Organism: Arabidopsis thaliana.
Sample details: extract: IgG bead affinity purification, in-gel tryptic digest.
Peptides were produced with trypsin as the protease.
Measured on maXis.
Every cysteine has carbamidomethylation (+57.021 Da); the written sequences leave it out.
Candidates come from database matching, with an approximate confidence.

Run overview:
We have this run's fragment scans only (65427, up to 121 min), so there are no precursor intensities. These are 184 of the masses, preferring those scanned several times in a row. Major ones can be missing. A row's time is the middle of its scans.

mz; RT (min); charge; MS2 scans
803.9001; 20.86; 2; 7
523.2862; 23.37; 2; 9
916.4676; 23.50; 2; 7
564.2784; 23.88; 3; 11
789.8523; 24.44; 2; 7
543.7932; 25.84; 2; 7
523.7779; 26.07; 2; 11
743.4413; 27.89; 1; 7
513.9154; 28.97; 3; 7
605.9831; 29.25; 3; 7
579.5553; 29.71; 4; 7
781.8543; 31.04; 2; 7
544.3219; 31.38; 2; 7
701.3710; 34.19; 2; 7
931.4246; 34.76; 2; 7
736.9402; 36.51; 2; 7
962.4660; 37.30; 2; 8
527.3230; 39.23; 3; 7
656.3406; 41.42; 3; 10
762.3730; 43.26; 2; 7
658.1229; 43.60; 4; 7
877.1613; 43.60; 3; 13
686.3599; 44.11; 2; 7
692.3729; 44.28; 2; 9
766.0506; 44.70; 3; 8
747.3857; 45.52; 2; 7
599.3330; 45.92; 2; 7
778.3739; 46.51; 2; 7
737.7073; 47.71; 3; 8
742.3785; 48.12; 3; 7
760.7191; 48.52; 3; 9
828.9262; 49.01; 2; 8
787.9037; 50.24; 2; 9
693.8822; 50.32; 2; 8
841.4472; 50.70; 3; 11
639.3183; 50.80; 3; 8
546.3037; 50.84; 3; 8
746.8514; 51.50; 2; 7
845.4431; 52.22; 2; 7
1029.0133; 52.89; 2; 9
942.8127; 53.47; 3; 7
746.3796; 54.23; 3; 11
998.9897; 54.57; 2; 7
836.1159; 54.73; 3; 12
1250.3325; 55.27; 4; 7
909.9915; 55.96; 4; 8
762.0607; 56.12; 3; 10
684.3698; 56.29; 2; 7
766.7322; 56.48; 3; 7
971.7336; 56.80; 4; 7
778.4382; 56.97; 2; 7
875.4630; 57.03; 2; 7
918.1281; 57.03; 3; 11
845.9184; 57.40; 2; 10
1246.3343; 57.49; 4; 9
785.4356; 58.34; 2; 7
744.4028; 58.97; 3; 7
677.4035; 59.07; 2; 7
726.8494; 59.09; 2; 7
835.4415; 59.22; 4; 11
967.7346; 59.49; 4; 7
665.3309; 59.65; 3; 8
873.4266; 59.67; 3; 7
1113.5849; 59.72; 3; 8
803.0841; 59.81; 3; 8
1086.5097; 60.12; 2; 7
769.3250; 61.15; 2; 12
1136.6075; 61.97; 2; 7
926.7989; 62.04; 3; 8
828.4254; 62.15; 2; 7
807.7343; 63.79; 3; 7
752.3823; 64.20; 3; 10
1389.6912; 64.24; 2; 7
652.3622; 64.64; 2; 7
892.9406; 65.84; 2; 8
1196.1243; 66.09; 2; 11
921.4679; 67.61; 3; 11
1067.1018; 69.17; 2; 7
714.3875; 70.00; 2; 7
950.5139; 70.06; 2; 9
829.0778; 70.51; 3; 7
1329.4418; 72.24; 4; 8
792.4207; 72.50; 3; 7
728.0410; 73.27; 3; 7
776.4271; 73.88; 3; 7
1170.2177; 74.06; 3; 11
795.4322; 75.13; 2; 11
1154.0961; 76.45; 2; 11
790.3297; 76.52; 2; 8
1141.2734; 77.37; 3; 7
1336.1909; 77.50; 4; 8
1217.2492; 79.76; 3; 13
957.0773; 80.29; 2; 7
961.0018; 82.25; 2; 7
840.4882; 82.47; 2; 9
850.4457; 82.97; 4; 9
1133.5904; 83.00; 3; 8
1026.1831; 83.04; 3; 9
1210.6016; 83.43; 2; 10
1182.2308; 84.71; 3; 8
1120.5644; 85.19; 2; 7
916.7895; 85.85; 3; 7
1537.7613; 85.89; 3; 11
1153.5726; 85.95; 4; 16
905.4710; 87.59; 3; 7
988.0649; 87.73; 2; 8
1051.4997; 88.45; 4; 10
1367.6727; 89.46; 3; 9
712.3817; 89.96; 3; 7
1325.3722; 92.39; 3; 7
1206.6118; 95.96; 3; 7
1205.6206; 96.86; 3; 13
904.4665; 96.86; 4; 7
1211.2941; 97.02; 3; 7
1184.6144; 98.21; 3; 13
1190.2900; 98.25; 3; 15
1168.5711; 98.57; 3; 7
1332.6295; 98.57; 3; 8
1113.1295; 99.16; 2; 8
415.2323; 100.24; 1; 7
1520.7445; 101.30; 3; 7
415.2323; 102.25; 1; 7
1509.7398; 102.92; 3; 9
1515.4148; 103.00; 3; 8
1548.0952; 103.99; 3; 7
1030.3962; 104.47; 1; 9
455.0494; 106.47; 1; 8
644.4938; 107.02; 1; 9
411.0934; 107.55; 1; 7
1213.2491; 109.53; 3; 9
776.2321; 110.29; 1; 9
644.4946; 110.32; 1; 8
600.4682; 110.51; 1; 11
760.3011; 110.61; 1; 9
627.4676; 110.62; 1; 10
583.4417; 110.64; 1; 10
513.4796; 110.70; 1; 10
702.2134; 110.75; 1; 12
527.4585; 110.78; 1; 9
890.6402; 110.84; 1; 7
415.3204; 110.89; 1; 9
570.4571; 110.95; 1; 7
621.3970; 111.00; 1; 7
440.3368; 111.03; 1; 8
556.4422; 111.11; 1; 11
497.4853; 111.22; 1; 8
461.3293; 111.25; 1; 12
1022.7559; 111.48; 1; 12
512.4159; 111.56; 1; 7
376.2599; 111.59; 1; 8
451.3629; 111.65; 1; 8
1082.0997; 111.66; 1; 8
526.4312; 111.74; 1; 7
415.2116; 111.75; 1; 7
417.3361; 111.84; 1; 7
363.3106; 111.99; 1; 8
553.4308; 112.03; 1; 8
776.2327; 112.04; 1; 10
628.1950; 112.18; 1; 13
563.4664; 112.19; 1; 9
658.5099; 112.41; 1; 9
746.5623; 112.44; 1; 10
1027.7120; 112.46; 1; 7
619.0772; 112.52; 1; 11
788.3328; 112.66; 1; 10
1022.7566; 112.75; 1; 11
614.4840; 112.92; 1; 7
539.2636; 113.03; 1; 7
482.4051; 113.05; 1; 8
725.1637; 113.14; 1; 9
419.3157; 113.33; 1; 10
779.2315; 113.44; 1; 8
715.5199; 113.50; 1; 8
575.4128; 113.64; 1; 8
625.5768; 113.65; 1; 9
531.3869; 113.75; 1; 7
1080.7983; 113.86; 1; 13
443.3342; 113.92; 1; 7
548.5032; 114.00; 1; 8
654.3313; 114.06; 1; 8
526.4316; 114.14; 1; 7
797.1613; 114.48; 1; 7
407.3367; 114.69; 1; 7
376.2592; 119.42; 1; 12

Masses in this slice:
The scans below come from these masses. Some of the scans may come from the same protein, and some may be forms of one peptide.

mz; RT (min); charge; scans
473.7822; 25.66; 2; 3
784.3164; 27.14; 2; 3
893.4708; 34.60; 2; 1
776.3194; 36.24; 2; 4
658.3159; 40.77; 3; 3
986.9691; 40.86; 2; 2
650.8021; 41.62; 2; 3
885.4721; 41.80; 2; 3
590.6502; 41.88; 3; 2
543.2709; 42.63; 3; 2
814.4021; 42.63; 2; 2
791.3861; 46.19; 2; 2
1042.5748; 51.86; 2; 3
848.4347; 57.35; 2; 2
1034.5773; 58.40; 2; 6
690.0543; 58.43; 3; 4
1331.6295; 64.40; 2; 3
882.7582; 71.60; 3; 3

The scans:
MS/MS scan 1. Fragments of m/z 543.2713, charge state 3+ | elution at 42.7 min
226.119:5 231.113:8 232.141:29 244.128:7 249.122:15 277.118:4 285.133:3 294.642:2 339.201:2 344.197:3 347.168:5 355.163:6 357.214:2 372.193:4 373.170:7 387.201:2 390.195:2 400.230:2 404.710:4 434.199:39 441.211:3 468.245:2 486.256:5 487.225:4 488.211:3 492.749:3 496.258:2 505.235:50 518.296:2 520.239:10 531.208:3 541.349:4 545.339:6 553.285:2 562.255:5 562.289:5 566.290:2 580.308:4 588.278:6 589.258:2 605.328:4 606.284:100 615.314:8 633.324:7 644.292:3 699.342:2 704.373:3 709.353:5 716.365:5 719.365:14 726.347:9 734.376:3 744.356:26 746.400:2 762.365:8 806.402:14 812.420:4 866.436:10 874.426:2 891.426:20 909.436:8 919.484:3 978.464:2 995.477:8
Putative peptide: EFIDKEFITASDGR
Certainty: very high
Runners-up: none found
Protein: Long chain acyl-CoA synthetase 8 (LACS8, Q9SJD4)
Interpreted peaks:
ion	m/z
y2	232.141
internal DK	244.128
a2	249.122
b2	277.118
y6-18^2+	294.642
y3	347.168
internal IDK	357.214
b3-18	372.193
b6-17^2+	373.170
y4	434.199
internal IDKE	486.256
b4-18	487.225
y5-17	488.211
b4	505.235
internal KEFI	518.296
internal DKEF	520.239
b9-18^2+	553.285
b9^2+	562.289
y6-18	588.278
y6-17	589.258
a5	605.328
y6	606.284
b5-18	615.314
b5	633.324
y7	719.365
a6	734.376
b6-18	744.356
b6	762.365
y8	866.436
b7-18	891.426
b7	909.436
y9-17	978.464
y9	995.477

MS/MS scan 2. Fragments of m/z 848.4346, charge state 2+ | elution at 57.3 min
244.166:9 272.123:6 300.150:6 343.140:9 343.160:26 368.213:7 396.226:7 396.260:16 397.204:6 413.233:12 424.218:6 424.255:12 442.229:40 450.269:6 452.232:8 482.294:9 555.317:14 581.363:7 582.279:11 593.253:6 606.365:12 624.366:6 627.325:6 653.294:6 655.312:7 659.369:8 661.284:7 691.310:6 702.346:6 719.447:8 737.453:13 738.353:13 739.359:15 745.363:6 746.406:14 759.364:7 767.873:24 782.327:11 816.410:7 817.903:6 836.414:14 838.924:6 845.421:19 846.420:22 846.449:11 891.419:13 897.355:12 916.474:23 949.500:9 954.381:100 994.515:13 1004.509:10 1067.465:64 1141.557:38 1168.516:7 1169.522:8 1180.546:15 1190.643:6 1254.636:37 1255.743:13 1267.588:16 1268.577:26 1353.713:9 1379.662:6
Putative peptide: N(deam)GVAVIM(ox)FTSGSTGLPK
Certainty: high
Runners-up: none found
Protein: Long chain acyl-CoA synthetase 8 (LACS8, Q9SJD4)
Interpreted peaks:
ion	m/z
y2	244.166
b3	272.123
b4	343.160
y4-18	396.260
b5-18	424.218
b5	442.229
b6	555.317
y7	659.369
b7	702.346
y8	746.406
y10	994.515
y11	1141.557
y12-64	1190.643
y12	1254.636
y13	1353.713

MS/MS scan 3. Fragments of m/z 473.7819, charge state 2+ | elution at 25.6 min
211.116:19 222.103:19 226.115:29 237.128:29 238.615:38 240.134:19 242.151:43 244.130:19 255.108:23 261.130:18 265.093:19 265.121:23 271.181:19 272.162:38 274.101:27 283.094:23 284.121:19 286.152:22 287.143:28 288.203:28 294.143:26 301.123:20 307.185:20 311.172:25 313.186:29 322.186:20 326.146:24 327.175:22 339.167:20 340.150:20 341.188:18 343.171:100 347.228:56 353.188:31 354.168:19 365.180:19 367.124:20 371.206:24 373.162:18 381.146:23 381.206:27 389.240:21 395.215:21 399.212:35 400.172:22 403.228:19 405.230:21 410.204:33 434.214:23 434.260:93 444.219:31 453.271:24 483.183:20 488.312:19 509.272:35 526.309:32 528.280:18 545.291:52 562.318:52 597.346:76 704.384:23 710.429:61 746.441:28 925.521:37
Putative peptide: LSAIQSSLK
Certainty: very high
Runners-up: none found
Protein: Long chain acyl-CoA synthetase 8 (LACS8, Q9SJD4)
Interpreted peaks:
ion	m/z
b3	272.162
y3	347.228
y4	434.260
y5-17	545.291
y5	562.318
y7	746.441

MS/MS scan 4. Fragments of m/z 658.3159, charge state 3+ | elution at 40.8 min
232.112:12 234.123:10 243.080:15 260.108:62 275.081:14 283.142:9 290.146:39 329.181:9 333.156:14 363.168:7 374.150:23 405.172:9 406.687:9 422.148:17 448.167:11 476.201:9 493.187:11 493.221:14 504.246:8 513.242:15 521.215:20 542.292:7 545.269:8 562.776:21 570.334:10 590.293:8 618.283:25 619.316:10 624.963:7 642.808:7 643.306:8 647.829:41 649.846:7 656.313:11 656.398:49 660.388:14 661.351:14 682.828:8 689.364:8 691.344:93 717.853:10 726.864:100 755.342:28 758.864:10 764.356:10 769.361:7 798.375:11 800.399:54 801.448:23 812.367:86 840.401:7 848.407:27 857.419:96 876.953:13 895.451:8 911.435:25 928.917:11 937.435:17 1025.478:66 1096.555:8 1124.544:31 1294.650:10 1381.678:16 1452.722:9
Putative peptide: VCNFASGLVNVGHNVDDR
Certainty: very high
Runners-up: none found
Protein: Long chain acyl-CoA synthetase 8 (LACS8, Q9SJD4)
Interpreted peaks:
ion	m/z
a2	232.112
b2	260.108
internal CN	275.081
y2	290.146
internal ASGL	329.181
internal NFA	333.156
internal FASG	363.168
b3	374.150
y3	405.172
y7^2+	406.687
internal CNF	422.148
internal CNFA	493.187
a4	493.221
y4	504.246
y9^2+	513.242
b4	521.215
y10^2+	562.776
y5	618.283
y11^2+	619.316
y12^2+	647.829
y13-17^2+	682.828
y13^2+	691.344
y14-18^2+	717.853
y14^2+	726.864
y6	755.342
y15^2+	800.399
y7	812.367
y16-18^2+	848.407
y16^2+	857.419
y8	911.435
y17-17^2+	928.917
y17^2+	937.435
y9	1025.478
y10	1124.544
y12	1294.650
y13	1381.678
y14	1452.722

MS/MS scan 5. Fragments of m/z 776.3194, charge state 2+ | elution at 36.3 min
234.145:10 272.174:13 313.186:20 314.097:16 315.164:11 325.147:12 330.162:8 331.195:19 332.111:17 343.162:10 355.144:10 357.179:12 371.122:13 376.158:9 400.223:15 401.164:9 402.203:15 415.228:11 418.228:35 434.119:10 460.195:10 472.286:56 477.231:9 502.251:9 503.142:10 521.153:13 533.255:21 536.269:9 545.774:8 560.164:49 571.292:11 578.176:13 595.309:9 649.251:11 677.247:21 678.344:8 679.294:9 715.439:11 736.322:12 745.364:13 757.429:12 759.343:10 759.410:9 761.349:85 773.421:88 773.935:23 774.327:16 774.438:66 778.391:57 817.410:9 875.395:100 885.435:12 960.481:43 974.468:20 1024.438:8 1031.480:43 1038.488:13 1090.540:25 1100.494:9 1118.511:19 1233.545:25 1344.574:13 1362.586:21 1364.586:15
Putative peptide: (ac)-M(ox)EDSGVNPMDSPSK
Certainty: very high
Runners-up: none found
Protein: Long chain acyl-CoA synthetase 8 (LACS8, Q9SJD4)
Interpreted peaks:
ion	m/z
y2	234.145
y3-18	313.186
internal EDS-18	314.097
y3	331.195
internal EDS	332.111
y4-18	400.223
y4	418.228
b3	434.119
b4-18	503.142
b4	521.153
y5	533.255
b5-18	560.164
b5	578.176
a6	649.251
b6	677.247
y7	761.349
y8	875.395
y9	974.468
y10	1031.480
y11-18	1100.494
y11	1118.511
y12	1233.545
y13-18	1344.574
y13	1362.586

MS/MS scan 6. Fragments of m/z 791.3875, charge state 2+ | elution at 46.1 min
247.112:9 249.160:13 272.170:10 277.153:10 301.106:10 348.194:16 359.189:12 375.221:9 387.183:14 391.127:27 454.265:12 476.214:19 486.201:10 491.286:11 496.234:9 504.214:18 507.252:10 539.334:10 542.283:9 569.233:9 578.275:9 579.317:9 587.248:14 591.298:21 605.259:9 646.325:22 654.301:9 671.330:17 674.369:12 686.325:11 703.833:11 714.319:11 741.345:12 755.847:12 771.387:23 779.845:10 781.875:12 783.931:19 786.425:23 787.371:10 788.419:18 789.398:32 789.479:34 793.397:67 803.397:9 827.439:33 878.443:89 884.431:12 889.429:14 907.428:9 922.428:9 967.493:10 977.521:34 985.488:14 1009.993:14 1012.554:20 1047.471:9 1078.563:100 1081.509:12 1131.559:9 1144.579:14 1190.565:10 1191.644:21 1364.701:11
Putative peptide: SMGDITVSSISEVEK
Certainty: high
Runners-up: none found
Protein: Long chain acyl-CoA synthetase 8 (LACS8, Q9SJD4)
Interpreted peaks:
ion	m/z
y3	375.221
b4	391.127
a5	476.214
b5-18	486.201
b5	504.214
b6-18	587.248
y5	591.298
b6	605.259
b7-18	686.325
y8	878.443
y9	977.521
y10	1078.563
y11	1191.644

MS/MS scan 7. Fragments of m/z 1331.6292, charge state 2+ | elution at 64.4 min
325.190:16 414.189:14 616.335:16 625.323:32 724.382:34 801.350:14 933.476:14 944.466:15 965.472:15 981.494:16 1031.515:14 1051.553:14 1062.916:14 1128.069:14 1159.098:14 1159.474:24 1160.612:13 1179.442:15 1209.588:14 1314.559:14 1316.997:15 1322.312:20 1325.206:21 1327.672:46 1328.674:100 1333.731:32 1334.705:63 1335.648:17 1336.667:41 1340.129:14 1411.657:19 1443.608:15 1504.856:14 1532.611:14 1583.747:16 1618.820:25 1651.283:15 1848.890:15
Putative peptide: APELVDVPWEGAATM(ox)PALFEQSCK
Certainty: low
Runners-up: none found
Protein: Long chain acyl-CoA synthetase 8 (LACS8, Q9SJD4), if the peptide is right
Interpreted peaks:
ion	m/z
b6	625.323
b7	724.382
b13	1335.648
b15	1583.747

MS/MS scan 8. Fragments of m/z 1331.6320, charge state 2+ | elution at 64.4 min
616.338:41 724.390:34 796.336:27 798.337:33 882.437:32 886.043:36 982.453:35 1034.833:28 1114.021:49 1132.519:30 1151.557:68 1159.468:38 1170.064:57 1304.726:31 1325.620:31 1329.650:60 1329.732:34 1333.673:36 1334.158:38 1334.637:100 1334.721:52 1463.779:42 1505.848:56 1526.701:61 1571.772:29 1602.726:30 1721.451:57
Putative peptide: APELVDVPWEGAATM(ox)PALFEQSCK
Certainty: low
Runners-up: none found
Protein: Long chain acyl-CoA synthetase 8 (LACS8, Q9SJD4), if the peptide is right
Interpreted peaks:
ion	m/z
b7	724.390
y6	798.337
y8	982.453
y12-64	1334.637
y14	1526.701

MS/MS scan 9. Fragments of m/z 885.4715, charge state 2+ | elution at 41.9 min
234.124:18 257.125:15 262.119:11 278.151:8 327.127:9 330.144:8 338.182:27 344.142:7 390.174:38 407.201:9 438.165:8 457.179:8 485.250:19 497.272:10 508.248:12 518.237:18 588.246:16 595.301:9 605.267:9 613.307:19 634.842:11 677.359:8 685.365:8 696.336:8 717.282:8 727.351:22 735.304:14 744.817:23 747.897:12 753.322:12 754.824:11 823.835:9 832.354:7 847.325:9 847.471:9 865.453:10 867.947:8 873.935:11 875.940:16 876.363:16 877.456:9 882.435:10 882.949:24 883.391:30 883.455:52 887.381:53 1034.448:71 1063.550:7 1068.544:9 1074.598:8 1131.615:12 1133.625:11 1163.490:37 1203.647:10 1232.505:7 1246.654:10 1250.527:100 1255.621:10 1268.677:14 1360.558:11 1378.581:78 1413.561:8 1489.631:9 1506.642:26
Putative peptide: GVMITHGNLVATAAGVMK
Certainty: high
Runners-up: none found
Protein: Long chain acyl-CoA synthetase 8 (LACS8, Q9SJD4)
Interpreted peaks:
ion	m/z
y2	278.151
y13^2+	634.842
y7	677.359
y14^2+	685.365
y9	847.471
y11	1074.598
y12	1131.615
y13	1268.677

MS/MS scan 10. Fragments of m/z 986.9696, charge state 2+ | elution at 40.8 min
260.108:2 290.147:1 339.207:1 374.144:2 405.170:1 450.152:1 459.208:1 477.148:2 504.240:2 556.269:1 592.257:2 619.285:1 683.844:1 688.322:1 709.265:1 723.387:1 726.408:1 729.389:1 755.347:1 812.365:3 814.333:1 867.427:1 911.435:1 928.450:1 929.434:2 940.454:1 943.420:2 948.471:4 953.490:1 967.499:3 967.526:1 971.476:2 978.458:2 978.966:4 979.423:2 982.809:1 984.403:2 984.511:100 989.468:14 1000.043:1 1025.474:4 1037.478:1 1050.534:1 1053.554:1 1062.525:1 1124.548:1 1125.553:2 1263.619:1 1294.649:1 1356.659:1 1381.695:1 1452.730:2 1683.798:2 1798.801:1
The same neutral mass as scan 4, in a different charge state and at about the same time. Recurring here: scan 4's y6, y7, y8, y9, y10, y12, y13 and y14.
Putative peptide: VCNFASGLVNVGHNVDDR
Certainty: very high
Runners-up: none found
Protein: Long chain acyl-CoA synthetase 8 (LACS8, Q9SJD4)
Interpreted peaks:
ion	m/z
b2	260.108
y2	290.147
b3	374.144
y3	405.170
y4	504.240
b5	592.257
y6	755.347
y7	812.365
y8	911.435
b9	948.471
prec-17^2+	978.458
y9	1025.474
y10	1124.548
y10 isotope	1125.553
y12	1294.649
y13	1381.695
y14	1452.730
b16	1683.798
b17	1798.801

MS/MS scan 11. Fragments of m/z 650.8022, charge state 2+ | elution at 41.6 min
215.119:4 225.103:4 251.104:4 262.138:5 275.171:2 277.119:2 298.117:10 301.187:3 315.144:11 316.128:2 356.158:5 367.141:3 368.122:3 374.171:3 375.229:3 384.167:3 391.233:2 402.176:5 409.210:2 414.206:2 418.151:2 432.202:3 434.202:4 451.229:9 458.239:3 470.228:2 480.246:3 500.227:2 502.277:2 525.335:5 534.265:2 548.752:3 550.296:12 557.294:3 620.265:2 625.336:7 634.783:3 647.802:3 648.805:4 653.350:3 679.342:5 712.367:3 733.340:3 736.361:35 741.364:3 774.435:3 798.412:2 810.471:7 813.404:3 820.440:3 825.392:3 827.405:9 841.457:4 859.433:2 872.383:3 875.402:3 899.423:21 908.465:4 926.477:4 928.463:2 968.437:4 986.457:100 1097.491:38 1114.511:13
Putative peptide: WQSYGEVFER
Certainty: very high
Runners-up: none found
Protein: Long chain acyl-CoA synthetase 8 (LACS8, Q9SJD4)
Interpreted peaks:
ion	m/z
internal SY	251.104
internal FE	277.119
b2-17	298.117
b2	315.144
b3-18	384.167
b3	402.176
y3-17	434.202
y3	451.229
y9-18^2+	548.752
y4	550.296
y5	679.342
y6	736.361
y7	899.423
y8-18	968.437
y8	986.457
y9-17	1097.491
y9	1114.511

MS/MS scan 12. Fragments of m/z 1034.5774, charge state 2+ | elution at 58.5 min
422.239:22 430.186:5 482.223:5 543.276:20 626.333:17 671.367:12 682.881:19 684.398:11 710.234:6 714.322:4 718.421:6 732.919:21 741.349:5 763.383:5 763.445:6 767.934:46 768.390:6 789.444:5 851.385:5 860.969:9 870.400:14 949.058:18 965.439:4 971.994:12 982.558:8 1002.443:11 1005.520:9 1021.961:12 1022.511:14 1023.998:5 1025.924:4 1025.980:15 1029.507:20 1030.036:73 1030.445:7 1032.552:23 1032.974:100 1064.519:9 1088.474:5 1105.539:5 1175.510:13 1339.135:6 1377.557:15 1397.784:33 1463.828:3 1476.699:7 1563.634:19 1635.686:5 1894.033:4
Putative peptide: GDVSALKPTIMTAVPAILDR
Certainty: high
Runners-up: none found
Protein: Long chain acyl-CoA synthetase 8 (LACS8, Q9SJD4)
Interpreted peaks:
ion	m/z
b5	430.186
b6	543.276
b7	671.367
y6	684.398
y14^2+	763.445
b10	982.558
y13	1397.784
b19	1894.033

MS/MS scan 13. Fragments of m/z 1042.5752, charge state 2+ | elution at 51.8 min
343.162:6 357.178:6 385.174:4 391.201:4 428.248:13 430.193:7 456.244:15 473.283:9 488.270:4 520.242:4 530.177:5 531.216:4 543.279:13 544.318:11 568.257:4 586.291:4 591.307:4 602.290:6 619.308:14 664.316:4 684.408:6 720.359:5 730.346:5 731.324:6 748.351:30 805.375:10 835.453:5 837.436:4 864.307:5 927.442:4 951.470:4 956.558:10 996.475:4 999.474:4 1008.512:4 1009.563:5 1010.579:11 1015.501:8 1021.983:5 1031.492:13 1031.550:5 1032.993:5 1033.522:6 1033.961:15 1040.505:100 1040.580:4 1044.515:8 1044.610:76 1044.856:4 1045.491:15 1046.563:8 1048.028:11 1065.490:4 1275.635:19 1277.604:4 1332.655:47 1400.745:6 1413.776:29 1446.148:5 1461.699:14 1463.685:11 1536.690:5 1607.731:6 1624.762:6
Against scan 12, this peptide measures about 16.00 Da heavier. Shared peaks include that scan's b5, b6 and y6. Shifted by that mass: that scan's y13 to 1413.776.
Putative peptide: GDVSALKPTIM(ox)TAVPAILDR
Certainty: high
Runners-up: none found
Protein: Long chain acyl-CoA synthetase 8 (LACS8, Q9SJD4)
Interpreted peaks:
ion	m/z
b5	430.193
b6	543.279
y6	684.408
y18^2+	956.558
prec-64^2+	1010.579
b14	1400.745
y13	1413.776

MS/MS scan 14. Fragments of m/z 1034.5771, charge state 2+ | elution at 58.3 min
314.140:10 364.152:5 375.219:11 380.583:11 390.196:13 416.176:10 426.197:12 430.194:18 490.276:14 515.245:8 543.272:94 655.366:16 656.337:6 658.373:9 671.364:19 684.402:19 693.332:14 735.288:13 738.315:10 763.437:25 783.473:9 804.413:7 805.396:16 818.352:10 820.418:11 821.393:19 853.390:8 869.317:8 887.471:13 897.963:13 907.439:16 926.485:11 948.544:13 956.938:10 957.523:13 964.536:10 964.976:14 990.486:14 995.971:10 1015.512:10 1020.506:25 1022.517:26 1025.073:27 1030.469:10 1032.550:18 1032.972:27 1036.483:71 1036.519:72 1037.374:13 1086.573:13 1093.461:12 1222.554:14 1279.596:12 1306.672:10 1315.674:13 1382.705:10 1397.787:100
The same precursor as scan 12 and at about the same time. Recurring here: that scan's b5, b6, b7, y6, y13 and y14^2+.
Putative peptide: GDVSALKPTIMTAVPAILDR
Certainty: high
Runners-up: none found
Protein: Long chain acyl-CoA synthetase 8 (LACS8, Q9SJD4)
Interpreted peaks:
ion	m/z
b5	430.194
b6	543.272
b7	671.364
y6	684.402
y14^2+	763.437
y7	783.473
y18^2+	948.544
b10-18	964.536
y13	1397.787

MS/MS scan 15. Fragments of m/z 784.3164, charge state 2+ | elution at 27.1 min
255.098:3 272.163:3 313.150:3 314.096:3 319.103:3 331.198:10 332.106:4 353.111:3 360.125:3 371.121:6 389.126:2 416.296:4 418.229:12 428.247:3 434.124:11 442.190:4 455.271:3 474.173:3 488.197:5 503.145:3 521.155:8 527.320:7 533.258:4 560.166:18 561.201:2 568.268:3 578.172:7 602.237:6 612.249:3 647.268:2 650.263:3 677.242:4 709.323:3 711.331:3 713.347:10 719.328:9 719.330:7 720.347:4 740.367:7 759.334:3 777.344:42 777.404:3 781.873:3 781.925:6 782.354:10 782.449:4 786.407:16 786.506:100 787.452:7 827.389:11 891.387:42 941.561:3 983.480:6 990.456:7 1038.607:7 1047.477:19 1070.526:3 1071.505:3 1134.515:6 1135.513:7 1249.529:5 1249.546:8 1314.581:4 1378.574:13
Compared with scan 5, this peptide measures about 15.99 Da heavier. The peaks in common include that scan's b3, b4, b5, b6, y3, y4 and y5. Moved by the same mass: that scan's y7 to 777.344, y8 to 891.387, y9 to 990.456, y10 to 1047.477, y11 to 1134.515.
Putative peptide: (ac)-M(ox)EDSGVNPM(ox)DSPSK
Certainty: very high
Runners-up: none found
Protein: Long chain acyl-CoA synthetase 8 (LACS8, Q9SJD4)
Interpreted peaks:
ion	m/z
b2-64	255.098
internal EDS-18	314.096
y3	331.198
internal EDS	332.106
internal PM(ox)D	360.125
y4	418.229
b3	434.124
b4-18	503.145
b4	521.155
y5	533.258
b5-18	560.166
b5	578.172
b6	677.242
y7-64	713.347
y7-18	759.334
y7	777.344
y8-64	827.389
y8	891.387
y10-64	983.480
y9	990.456
y10	1047.477
y11	1134.515
y11 isotope	1135.513
y12	1249.529
y13-64	1314.581
y13	1378.574

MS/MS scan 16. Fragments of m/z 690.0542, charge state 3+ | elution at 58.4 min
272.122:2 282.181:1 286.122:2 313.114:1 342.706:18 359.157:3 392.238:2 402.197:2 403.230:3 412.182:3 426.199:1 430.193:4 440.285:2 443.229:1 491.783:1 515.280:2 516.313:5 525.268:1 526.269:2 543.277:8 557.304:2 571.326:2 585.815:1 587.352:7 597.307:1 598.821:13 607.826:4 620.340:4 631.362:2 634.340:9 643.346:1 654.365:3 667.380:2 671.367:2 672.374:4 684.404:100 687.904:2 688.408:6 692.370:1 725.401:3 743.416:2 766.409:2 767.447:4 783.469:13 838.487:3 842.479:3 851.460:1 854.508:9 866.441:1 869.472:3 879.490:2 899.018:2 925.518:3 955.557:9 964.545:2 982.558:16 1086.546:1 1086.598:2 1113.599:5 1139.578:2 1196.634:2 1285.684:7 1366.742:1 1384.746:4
The same neutral mass as scan 12, at another charge and at about the same time. The peaks in common include scan 12's b5, b6, b7, b10 and y6.
Putative peptide: GDVSALKPTIMTAVPAILDR
Certainty: very high
Runners-up: none found
Protein: Long chain acyl-CoA synthetase 8 (LACS8, Q9SJD4)
Interpreted peaks:
ion	m/z
b3	272.122
internal PAI	282.181
y6^2+	342.706
b4	359.157
y7^2+	392.238
a5	402.197
y3	403.230
b5-18	412.182
b5	430.193
internal LKPT	440.285
internal PTIM	443.229
b10^2+	491.783
a6	515.280
y4	516.313
b6-18	525.268
b6	543.277
b11^2+	557.304
y5	587.352
b12-18^2+	598.821
b12^2+	607.826
b13-18^2+	634.340
b13^2+	643.346
y6-17	667.380
b7	671.367
y6	684.404
y7	783.469
b9-18	851.460
y8	854.508
b9	869.472
y17^2+	899.018
y9	955.557
b10-18	964.545
b10	982.558
y10	1086.598
b11	1113.599
b12-18	1196.634
b13	1285.684
b14-18	1366.742
b14	1384.746

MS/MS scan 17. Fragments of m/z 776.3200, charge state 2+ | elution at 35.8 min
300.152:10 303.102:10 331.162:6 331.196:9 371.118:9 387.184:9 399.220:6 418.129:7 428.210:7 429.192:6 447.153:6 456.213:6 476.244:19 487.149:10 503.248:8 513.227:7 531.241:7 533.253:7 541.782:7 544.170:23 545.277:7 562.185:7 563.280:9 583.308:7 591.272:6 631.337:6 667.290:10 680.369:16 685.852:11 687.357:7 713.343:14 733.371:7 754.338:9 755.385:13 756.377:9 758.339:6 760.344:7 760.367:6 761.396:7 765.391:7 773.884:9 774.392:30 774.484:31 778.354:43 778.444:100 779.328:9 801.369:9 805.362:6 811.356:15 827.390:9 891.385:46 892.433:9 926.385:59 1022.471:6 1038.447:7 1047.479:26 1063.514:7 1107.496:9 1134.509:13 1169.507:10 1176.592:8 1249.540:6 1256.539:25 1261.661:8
Against scan 15, the neutral mass is about 15.99 Da lighter. The peaks in common include that scan's y3, y5, y8, y10, y11 and y12. Moved by the same mass: that scan's b3 to 418.129, b5 to 562.185.
Putative peptide: (ac)-MEDSGVNPM(ox)DSPSK
Certainty: very high
Runners-up: none found
Protein: Long chain acyl-CoA synthetase 8 (LACS8, Q9SJD4)
Interpreted peaks:
ion	m/z
b2	303.102
y3	331.196
b3	418.129
b4-18	487.149
y5	533.253
b5-18	544.170
b5	562.185
y7-64	713.343
y8-64	827.390
y8	891.385
y10	1047.479
y11	1134.509
y12	1249.540

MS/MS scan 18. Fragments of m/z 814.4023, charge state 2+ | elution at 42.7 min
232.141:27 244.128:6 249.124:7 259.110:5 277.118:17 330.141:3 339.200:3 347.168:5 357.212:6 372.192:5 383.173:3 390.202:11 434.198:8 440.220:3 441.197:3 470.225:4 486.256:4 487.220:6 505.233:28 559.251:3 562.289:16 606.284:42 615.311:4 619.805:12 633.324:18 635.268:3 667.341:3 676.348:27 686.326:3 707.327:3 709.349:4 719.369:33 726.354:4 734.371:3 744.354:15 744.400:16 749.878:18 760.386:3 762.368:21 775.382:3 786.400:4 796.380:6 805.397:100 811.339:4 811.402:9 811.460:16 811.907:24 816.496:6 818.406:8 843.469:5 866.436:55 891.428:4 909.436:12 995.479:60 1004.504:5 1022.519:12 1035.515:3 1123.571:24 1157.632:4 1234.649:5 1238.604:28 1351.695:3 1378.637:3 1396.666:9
The same neutral mass as scan 1, in a different charge state and at about the same time. Recurring here: that scan's b9^2+, y2, y3, y4, y6, y7, y8 and y9.
Putative peptide: EFIDKEFITASDGR
Certainty: very high
Runners-up: none found
Protein: Long chain acyl-CoA synthetase 8 (LACS8, Q9SJD4)
Interpreted peaks:
ion	m/z
y2	232.141
internal DK	244.128
a2	249.124
b2-18	259.110
b2	277.118
y3-17	330.141
y3	347.168
internal IDK	357.212
b3-18	372.192
b3	390.202
y4	434.198
internal IDKE	486.256
b4-18	487.220
b4	505.233
b9^2+	562.289
y6	606.284
b5-18	615.311
y11^2+	619.805
b5	633.324
y12-18^2+	667.341
y12^2+	676.348
y7	719.369
a6	734.371
b6-18	744.354
y13^2+	749.878
b6	762.368
prec-18^2+	805.397
y8	866.436
b7-18	891.428
b7	909.436
y9	995.479
b8-18	1004.504
b8	1022.519
b9	1123.571
y11	1238.604
y12	1351.695
b12	1396.666

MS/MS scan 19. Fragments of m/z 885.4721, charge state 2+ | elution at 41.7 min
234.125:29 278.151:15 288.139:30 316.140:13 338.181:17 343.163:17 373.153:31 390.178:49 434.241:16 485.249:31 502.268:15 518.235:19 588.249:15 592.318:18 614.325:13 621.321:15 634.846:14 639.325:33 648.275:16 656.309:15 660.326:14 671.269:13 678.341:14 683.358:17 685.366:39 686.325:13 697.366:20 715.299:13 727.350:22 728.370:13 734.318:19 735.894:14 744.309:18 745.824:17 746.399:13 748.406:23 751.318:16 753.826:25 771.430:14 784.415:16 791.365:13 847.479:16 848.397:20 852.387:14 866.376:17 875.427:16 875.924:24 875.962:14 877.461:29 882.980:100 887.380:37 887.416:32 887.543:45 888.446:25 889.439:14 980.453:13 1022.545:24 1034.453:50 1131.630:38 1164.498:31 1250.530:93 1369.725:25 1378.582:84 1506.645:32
Same precursor as scan 9 and at about the same time. The peaks in common include that scan's y2, y9, y12, y13^2+ and y14^2+.
Putative peptide: GVMITHGNLVATAAGVMK
Certainty: very high
Runners-up: none found
Protein: Long chain acyl-CoA synthetase 8 (LACS8, Q9SJD4)
Interpreted peaks:
ion	m/z
y2	278.151
b3	288.139
y4	434.241
b5	502.268
b6-18	621.321
y13^2+	634.846
b6	639.325
y7-17	660.326
b7-18	678.341
y14^2+	685.366
b15^2+	697.366
y8	748.406
y9	847.479
b10	1022.545
y12	1131.630
y14	1369.725

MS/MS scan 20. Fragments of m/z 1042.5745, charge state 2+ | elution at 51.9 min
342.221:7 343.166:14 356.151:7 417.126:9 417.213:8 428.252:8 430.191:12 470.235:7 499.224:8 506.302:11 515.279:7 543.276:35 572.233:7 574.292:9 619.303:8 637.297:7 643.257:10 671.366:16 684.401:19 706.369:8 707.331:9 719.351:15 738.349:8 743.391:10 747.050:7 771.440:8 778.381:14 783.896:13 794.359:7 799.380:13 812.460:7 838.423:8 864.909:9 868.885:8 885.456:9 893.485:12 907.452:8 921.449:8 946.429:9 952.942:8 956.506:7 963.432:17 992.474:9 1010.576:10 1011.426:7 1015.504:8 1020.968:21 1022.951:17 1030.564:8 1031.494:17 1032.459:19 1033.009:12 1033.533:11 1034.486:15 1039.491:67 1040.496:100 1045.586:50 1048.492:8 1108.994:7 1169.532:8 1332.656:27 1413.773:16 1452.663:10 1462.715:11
The same precursor as scan 13 and at about the same time. Shared peaks include that scan's b5, b6, y6 and y13.
Putative peptide: GDVSALKPTIM(ox)TAVPAILDR
Certainty: low
Runners-up: none found
Protein: Long chain acyl-CoA synthetase 8 (LACS8, Q9SJD4), if the peptide is right
Interpreted peaks:
ion	m/z
b5	430.191
a6	515.279
b6	543.276
b7	671.366
y6	684.401
y14^2+	771.440
prec-64^2+	1010.576
y13	1413.773

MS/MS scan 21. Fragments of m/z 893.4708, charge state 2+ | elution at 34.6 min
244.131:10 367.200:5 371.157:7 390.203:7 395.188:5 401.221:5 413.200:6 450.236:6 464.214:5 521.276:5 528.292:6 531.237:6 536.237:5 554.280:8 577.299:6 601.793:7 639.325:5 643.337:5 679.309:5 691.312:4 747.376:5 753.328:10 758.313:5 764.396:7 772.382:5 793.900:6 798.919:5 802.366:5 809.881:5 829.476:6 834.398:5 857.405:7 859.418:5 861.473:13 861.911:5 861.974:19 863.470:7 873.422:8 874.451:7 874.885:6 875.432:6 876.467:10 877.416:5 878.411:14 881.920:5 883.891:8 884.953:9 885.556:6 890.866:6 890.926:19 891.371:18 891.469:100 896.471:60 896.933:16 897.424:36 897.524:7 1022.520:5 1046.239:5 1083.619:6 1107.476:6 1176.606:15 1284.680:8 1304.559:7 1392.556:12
Against scan 19, this peptide measures about 16.00 Da heavier. The peaks in common include scan 19's b6. Shifted by that mass: scan 19's y4 to 450.236, y8 to 764.396, y9 to 863.470.
Putative peptide: GVMITHGNLVATAAGVM(ox)K
Certainty: high
Runners-up: none found
Protein: Long chain acyl-CoA synthetase 8 (LACS8, Q9SJD4)
Interpreted peaks:
ion	m/z
b4	401.221
y4	450.236
y5	521.276
b6	639.325
y8-17	747.376
y8	764.396
prec-64^2+	861.473
prec-64^2+ isotope	861.974
y9	863.470
prec-17^2+	884.953
y12-64	1083.619
b12-18	1176.606
y13	1284.680

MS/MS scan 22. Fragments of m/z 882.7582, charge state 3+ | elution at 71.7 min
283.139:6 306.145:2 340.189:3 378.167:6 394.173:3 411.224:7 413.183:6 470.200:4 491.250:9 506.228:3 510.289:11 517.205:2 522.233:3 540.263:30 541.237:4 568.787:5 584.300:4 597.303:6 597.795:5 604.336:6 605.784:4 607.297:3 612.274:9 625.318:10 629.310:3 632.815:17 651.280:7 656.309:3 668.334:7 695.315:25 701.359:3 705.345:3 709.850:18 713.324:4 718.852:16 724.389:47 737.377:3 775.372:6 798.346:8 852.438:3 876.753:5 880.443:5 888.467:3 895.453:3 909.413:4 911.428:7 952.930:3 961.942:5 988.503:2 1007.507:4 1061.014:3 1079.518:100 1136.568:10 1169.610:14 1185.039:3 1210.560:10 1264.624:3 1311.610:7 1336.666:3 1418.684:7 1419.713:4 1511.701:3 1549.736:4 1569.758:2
Putative peptide: APELVDVPWEGAATMPALFEQSCK
Certainty: very high
Runners-up: none found
Protein: Long chain acyl-CoA synthetase 8 (LACS8, Q9SJD4)
Interpreted peaks:
ion	m/z
internal PEL	340.189
y3	394.173
b4	411.224
internal PWE	413.183
internal PWEG	470.200
b5	510.289
y4	522.233
y9^2+	540.263
internal PWEGA	541.237
y10^2+	605.784
internal PWEGAA	612.274
b6	625.318
y5	651.280
y11^2+	656.309
b7	724.389
y6	798.346
prec-18^3+	876.753
y7	911.428
y17-18^2+	952.930
y17^2+	961.942
y9	1079.518
b10	1136.568
y10	1210.560
b12	1264.624
y11	1311.610
b14-18	1418.684
b15-18	1549.736

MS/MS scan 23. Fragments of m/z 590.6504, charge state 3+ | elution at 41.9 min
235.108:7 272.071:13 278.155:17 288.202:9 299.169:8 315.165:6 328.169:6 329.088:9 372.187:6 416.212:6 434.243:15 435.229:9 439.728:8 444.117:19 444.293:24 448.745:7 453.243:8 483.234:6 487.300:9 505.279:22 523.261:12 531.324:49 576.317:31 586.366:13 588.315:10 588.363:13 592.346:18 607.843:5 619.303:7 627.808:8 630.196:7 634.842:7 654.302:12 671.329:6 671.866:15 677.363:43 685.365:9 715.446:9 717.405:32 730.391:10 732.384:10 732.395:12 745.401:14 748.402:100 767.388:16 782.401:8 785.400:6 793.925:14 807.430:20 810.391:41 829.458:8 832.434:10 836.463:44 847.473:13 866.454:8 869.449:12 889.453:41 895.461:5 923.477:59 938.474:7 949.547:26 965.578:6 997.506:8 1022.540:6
Same neutral mass as scan 19, in a different charge state and at about the same time. The peaks in common include scan 19's b10, y2, y4, y8, y9, y13^2+ and y14^2+.
Putative peptide: GVMITHGNLVATAAGVMK
Certainty: very high
Runners-up: none found
Protein: Long chain acyl-CoA synthetase 8 (LACS8, Q9SJD4)
Interpreted peaks:
ion	m/z
y2	278.155
internal AAGV	299.169
internal ATAA	315.165
y4	434.243
y5	505.279
y6	576.317
y13^2+	634.842
y7	677.363
y14^2+	685.365
y8-18	730.391
y8	748.402
a8	782.401
y16^2+	807.430
b8	810.391
y9-18	829.458
y9	847.473
b9	923.477
b10	1022.540
Further peaks fit a co-eluting peptide: ECGDWSGVLR (2+, m/z 589.77): y2 288.202, y4 444.293, y5 531.324, y6 717.405, y7 832.434, y8 889.453

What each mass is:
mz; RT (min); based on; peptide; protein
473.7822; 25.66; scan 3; LSAIQSSLK; LACS8
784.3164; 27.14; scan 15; (ac)-M(ox)EDSGVNPM(ox)DSPSK; LACS8
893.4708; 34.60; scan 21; GVMITHGNLVATAAGVM(ox)K; LACS8
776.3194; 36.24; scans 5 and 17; (ac)-M(ox)EDSGVNPMDSPSK; LACS8
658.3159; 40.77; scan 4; VCNFASGLVNVGHNVDDR; LACS8
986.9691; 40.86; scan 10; VCNFASGLVNVGHNVDDR; LACS8
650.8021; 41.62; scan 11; WQSYGEVFER; LACS8
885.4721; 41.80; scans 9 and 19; GVMITHGNLVATAAGVMK; LACS8
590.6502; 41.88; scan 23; GVMITHGNLVATAAGVMK; LACS8
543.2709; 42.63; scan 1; EFIDKEFITASDGR; LACS8
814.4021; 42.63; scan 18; EFIDKEFITASDGR; LACS8
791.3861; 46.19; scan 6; SMGDITVSSISEVEK; LACS8
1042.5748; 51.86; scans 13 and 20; GDVSALKPTIM(ox)TAVPAILDR; LACS8
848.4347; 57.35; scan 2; N(deam)GVAVIM(ox)FTSGSTGLPK; LACS8
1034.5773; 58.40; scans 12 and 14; GDVSALKPTIMTAVPAILDR; LACS8
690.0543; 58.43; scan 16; GDVSALKPTIMTAVPAILDR; LACS8
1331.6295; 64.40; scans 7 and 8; APELVDVPWEGAATM(ox)PALFEQSCK (uncertain); LACS8, if the peptide is right
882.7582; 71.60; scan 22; APELVDVPWEGAATMPALFEQSCK; LACS8

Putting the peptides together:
- Scans 1, 2, 3, 4, 5, 6, 9, 10, 11, 12, 13, 14, 15, 16, 17, 18, 19, 21, 22 and 23: 10 peptides of Long chain acyl-CoA synthetase 8 (LACS8, Q9SJD4). These scans cover residues 1-14, 69-92, 104-117, 129-156, 215-223, 245-259, 274-308 and 365-384 of its 720 residues. Scans 7, 8 and 20 may belong here too.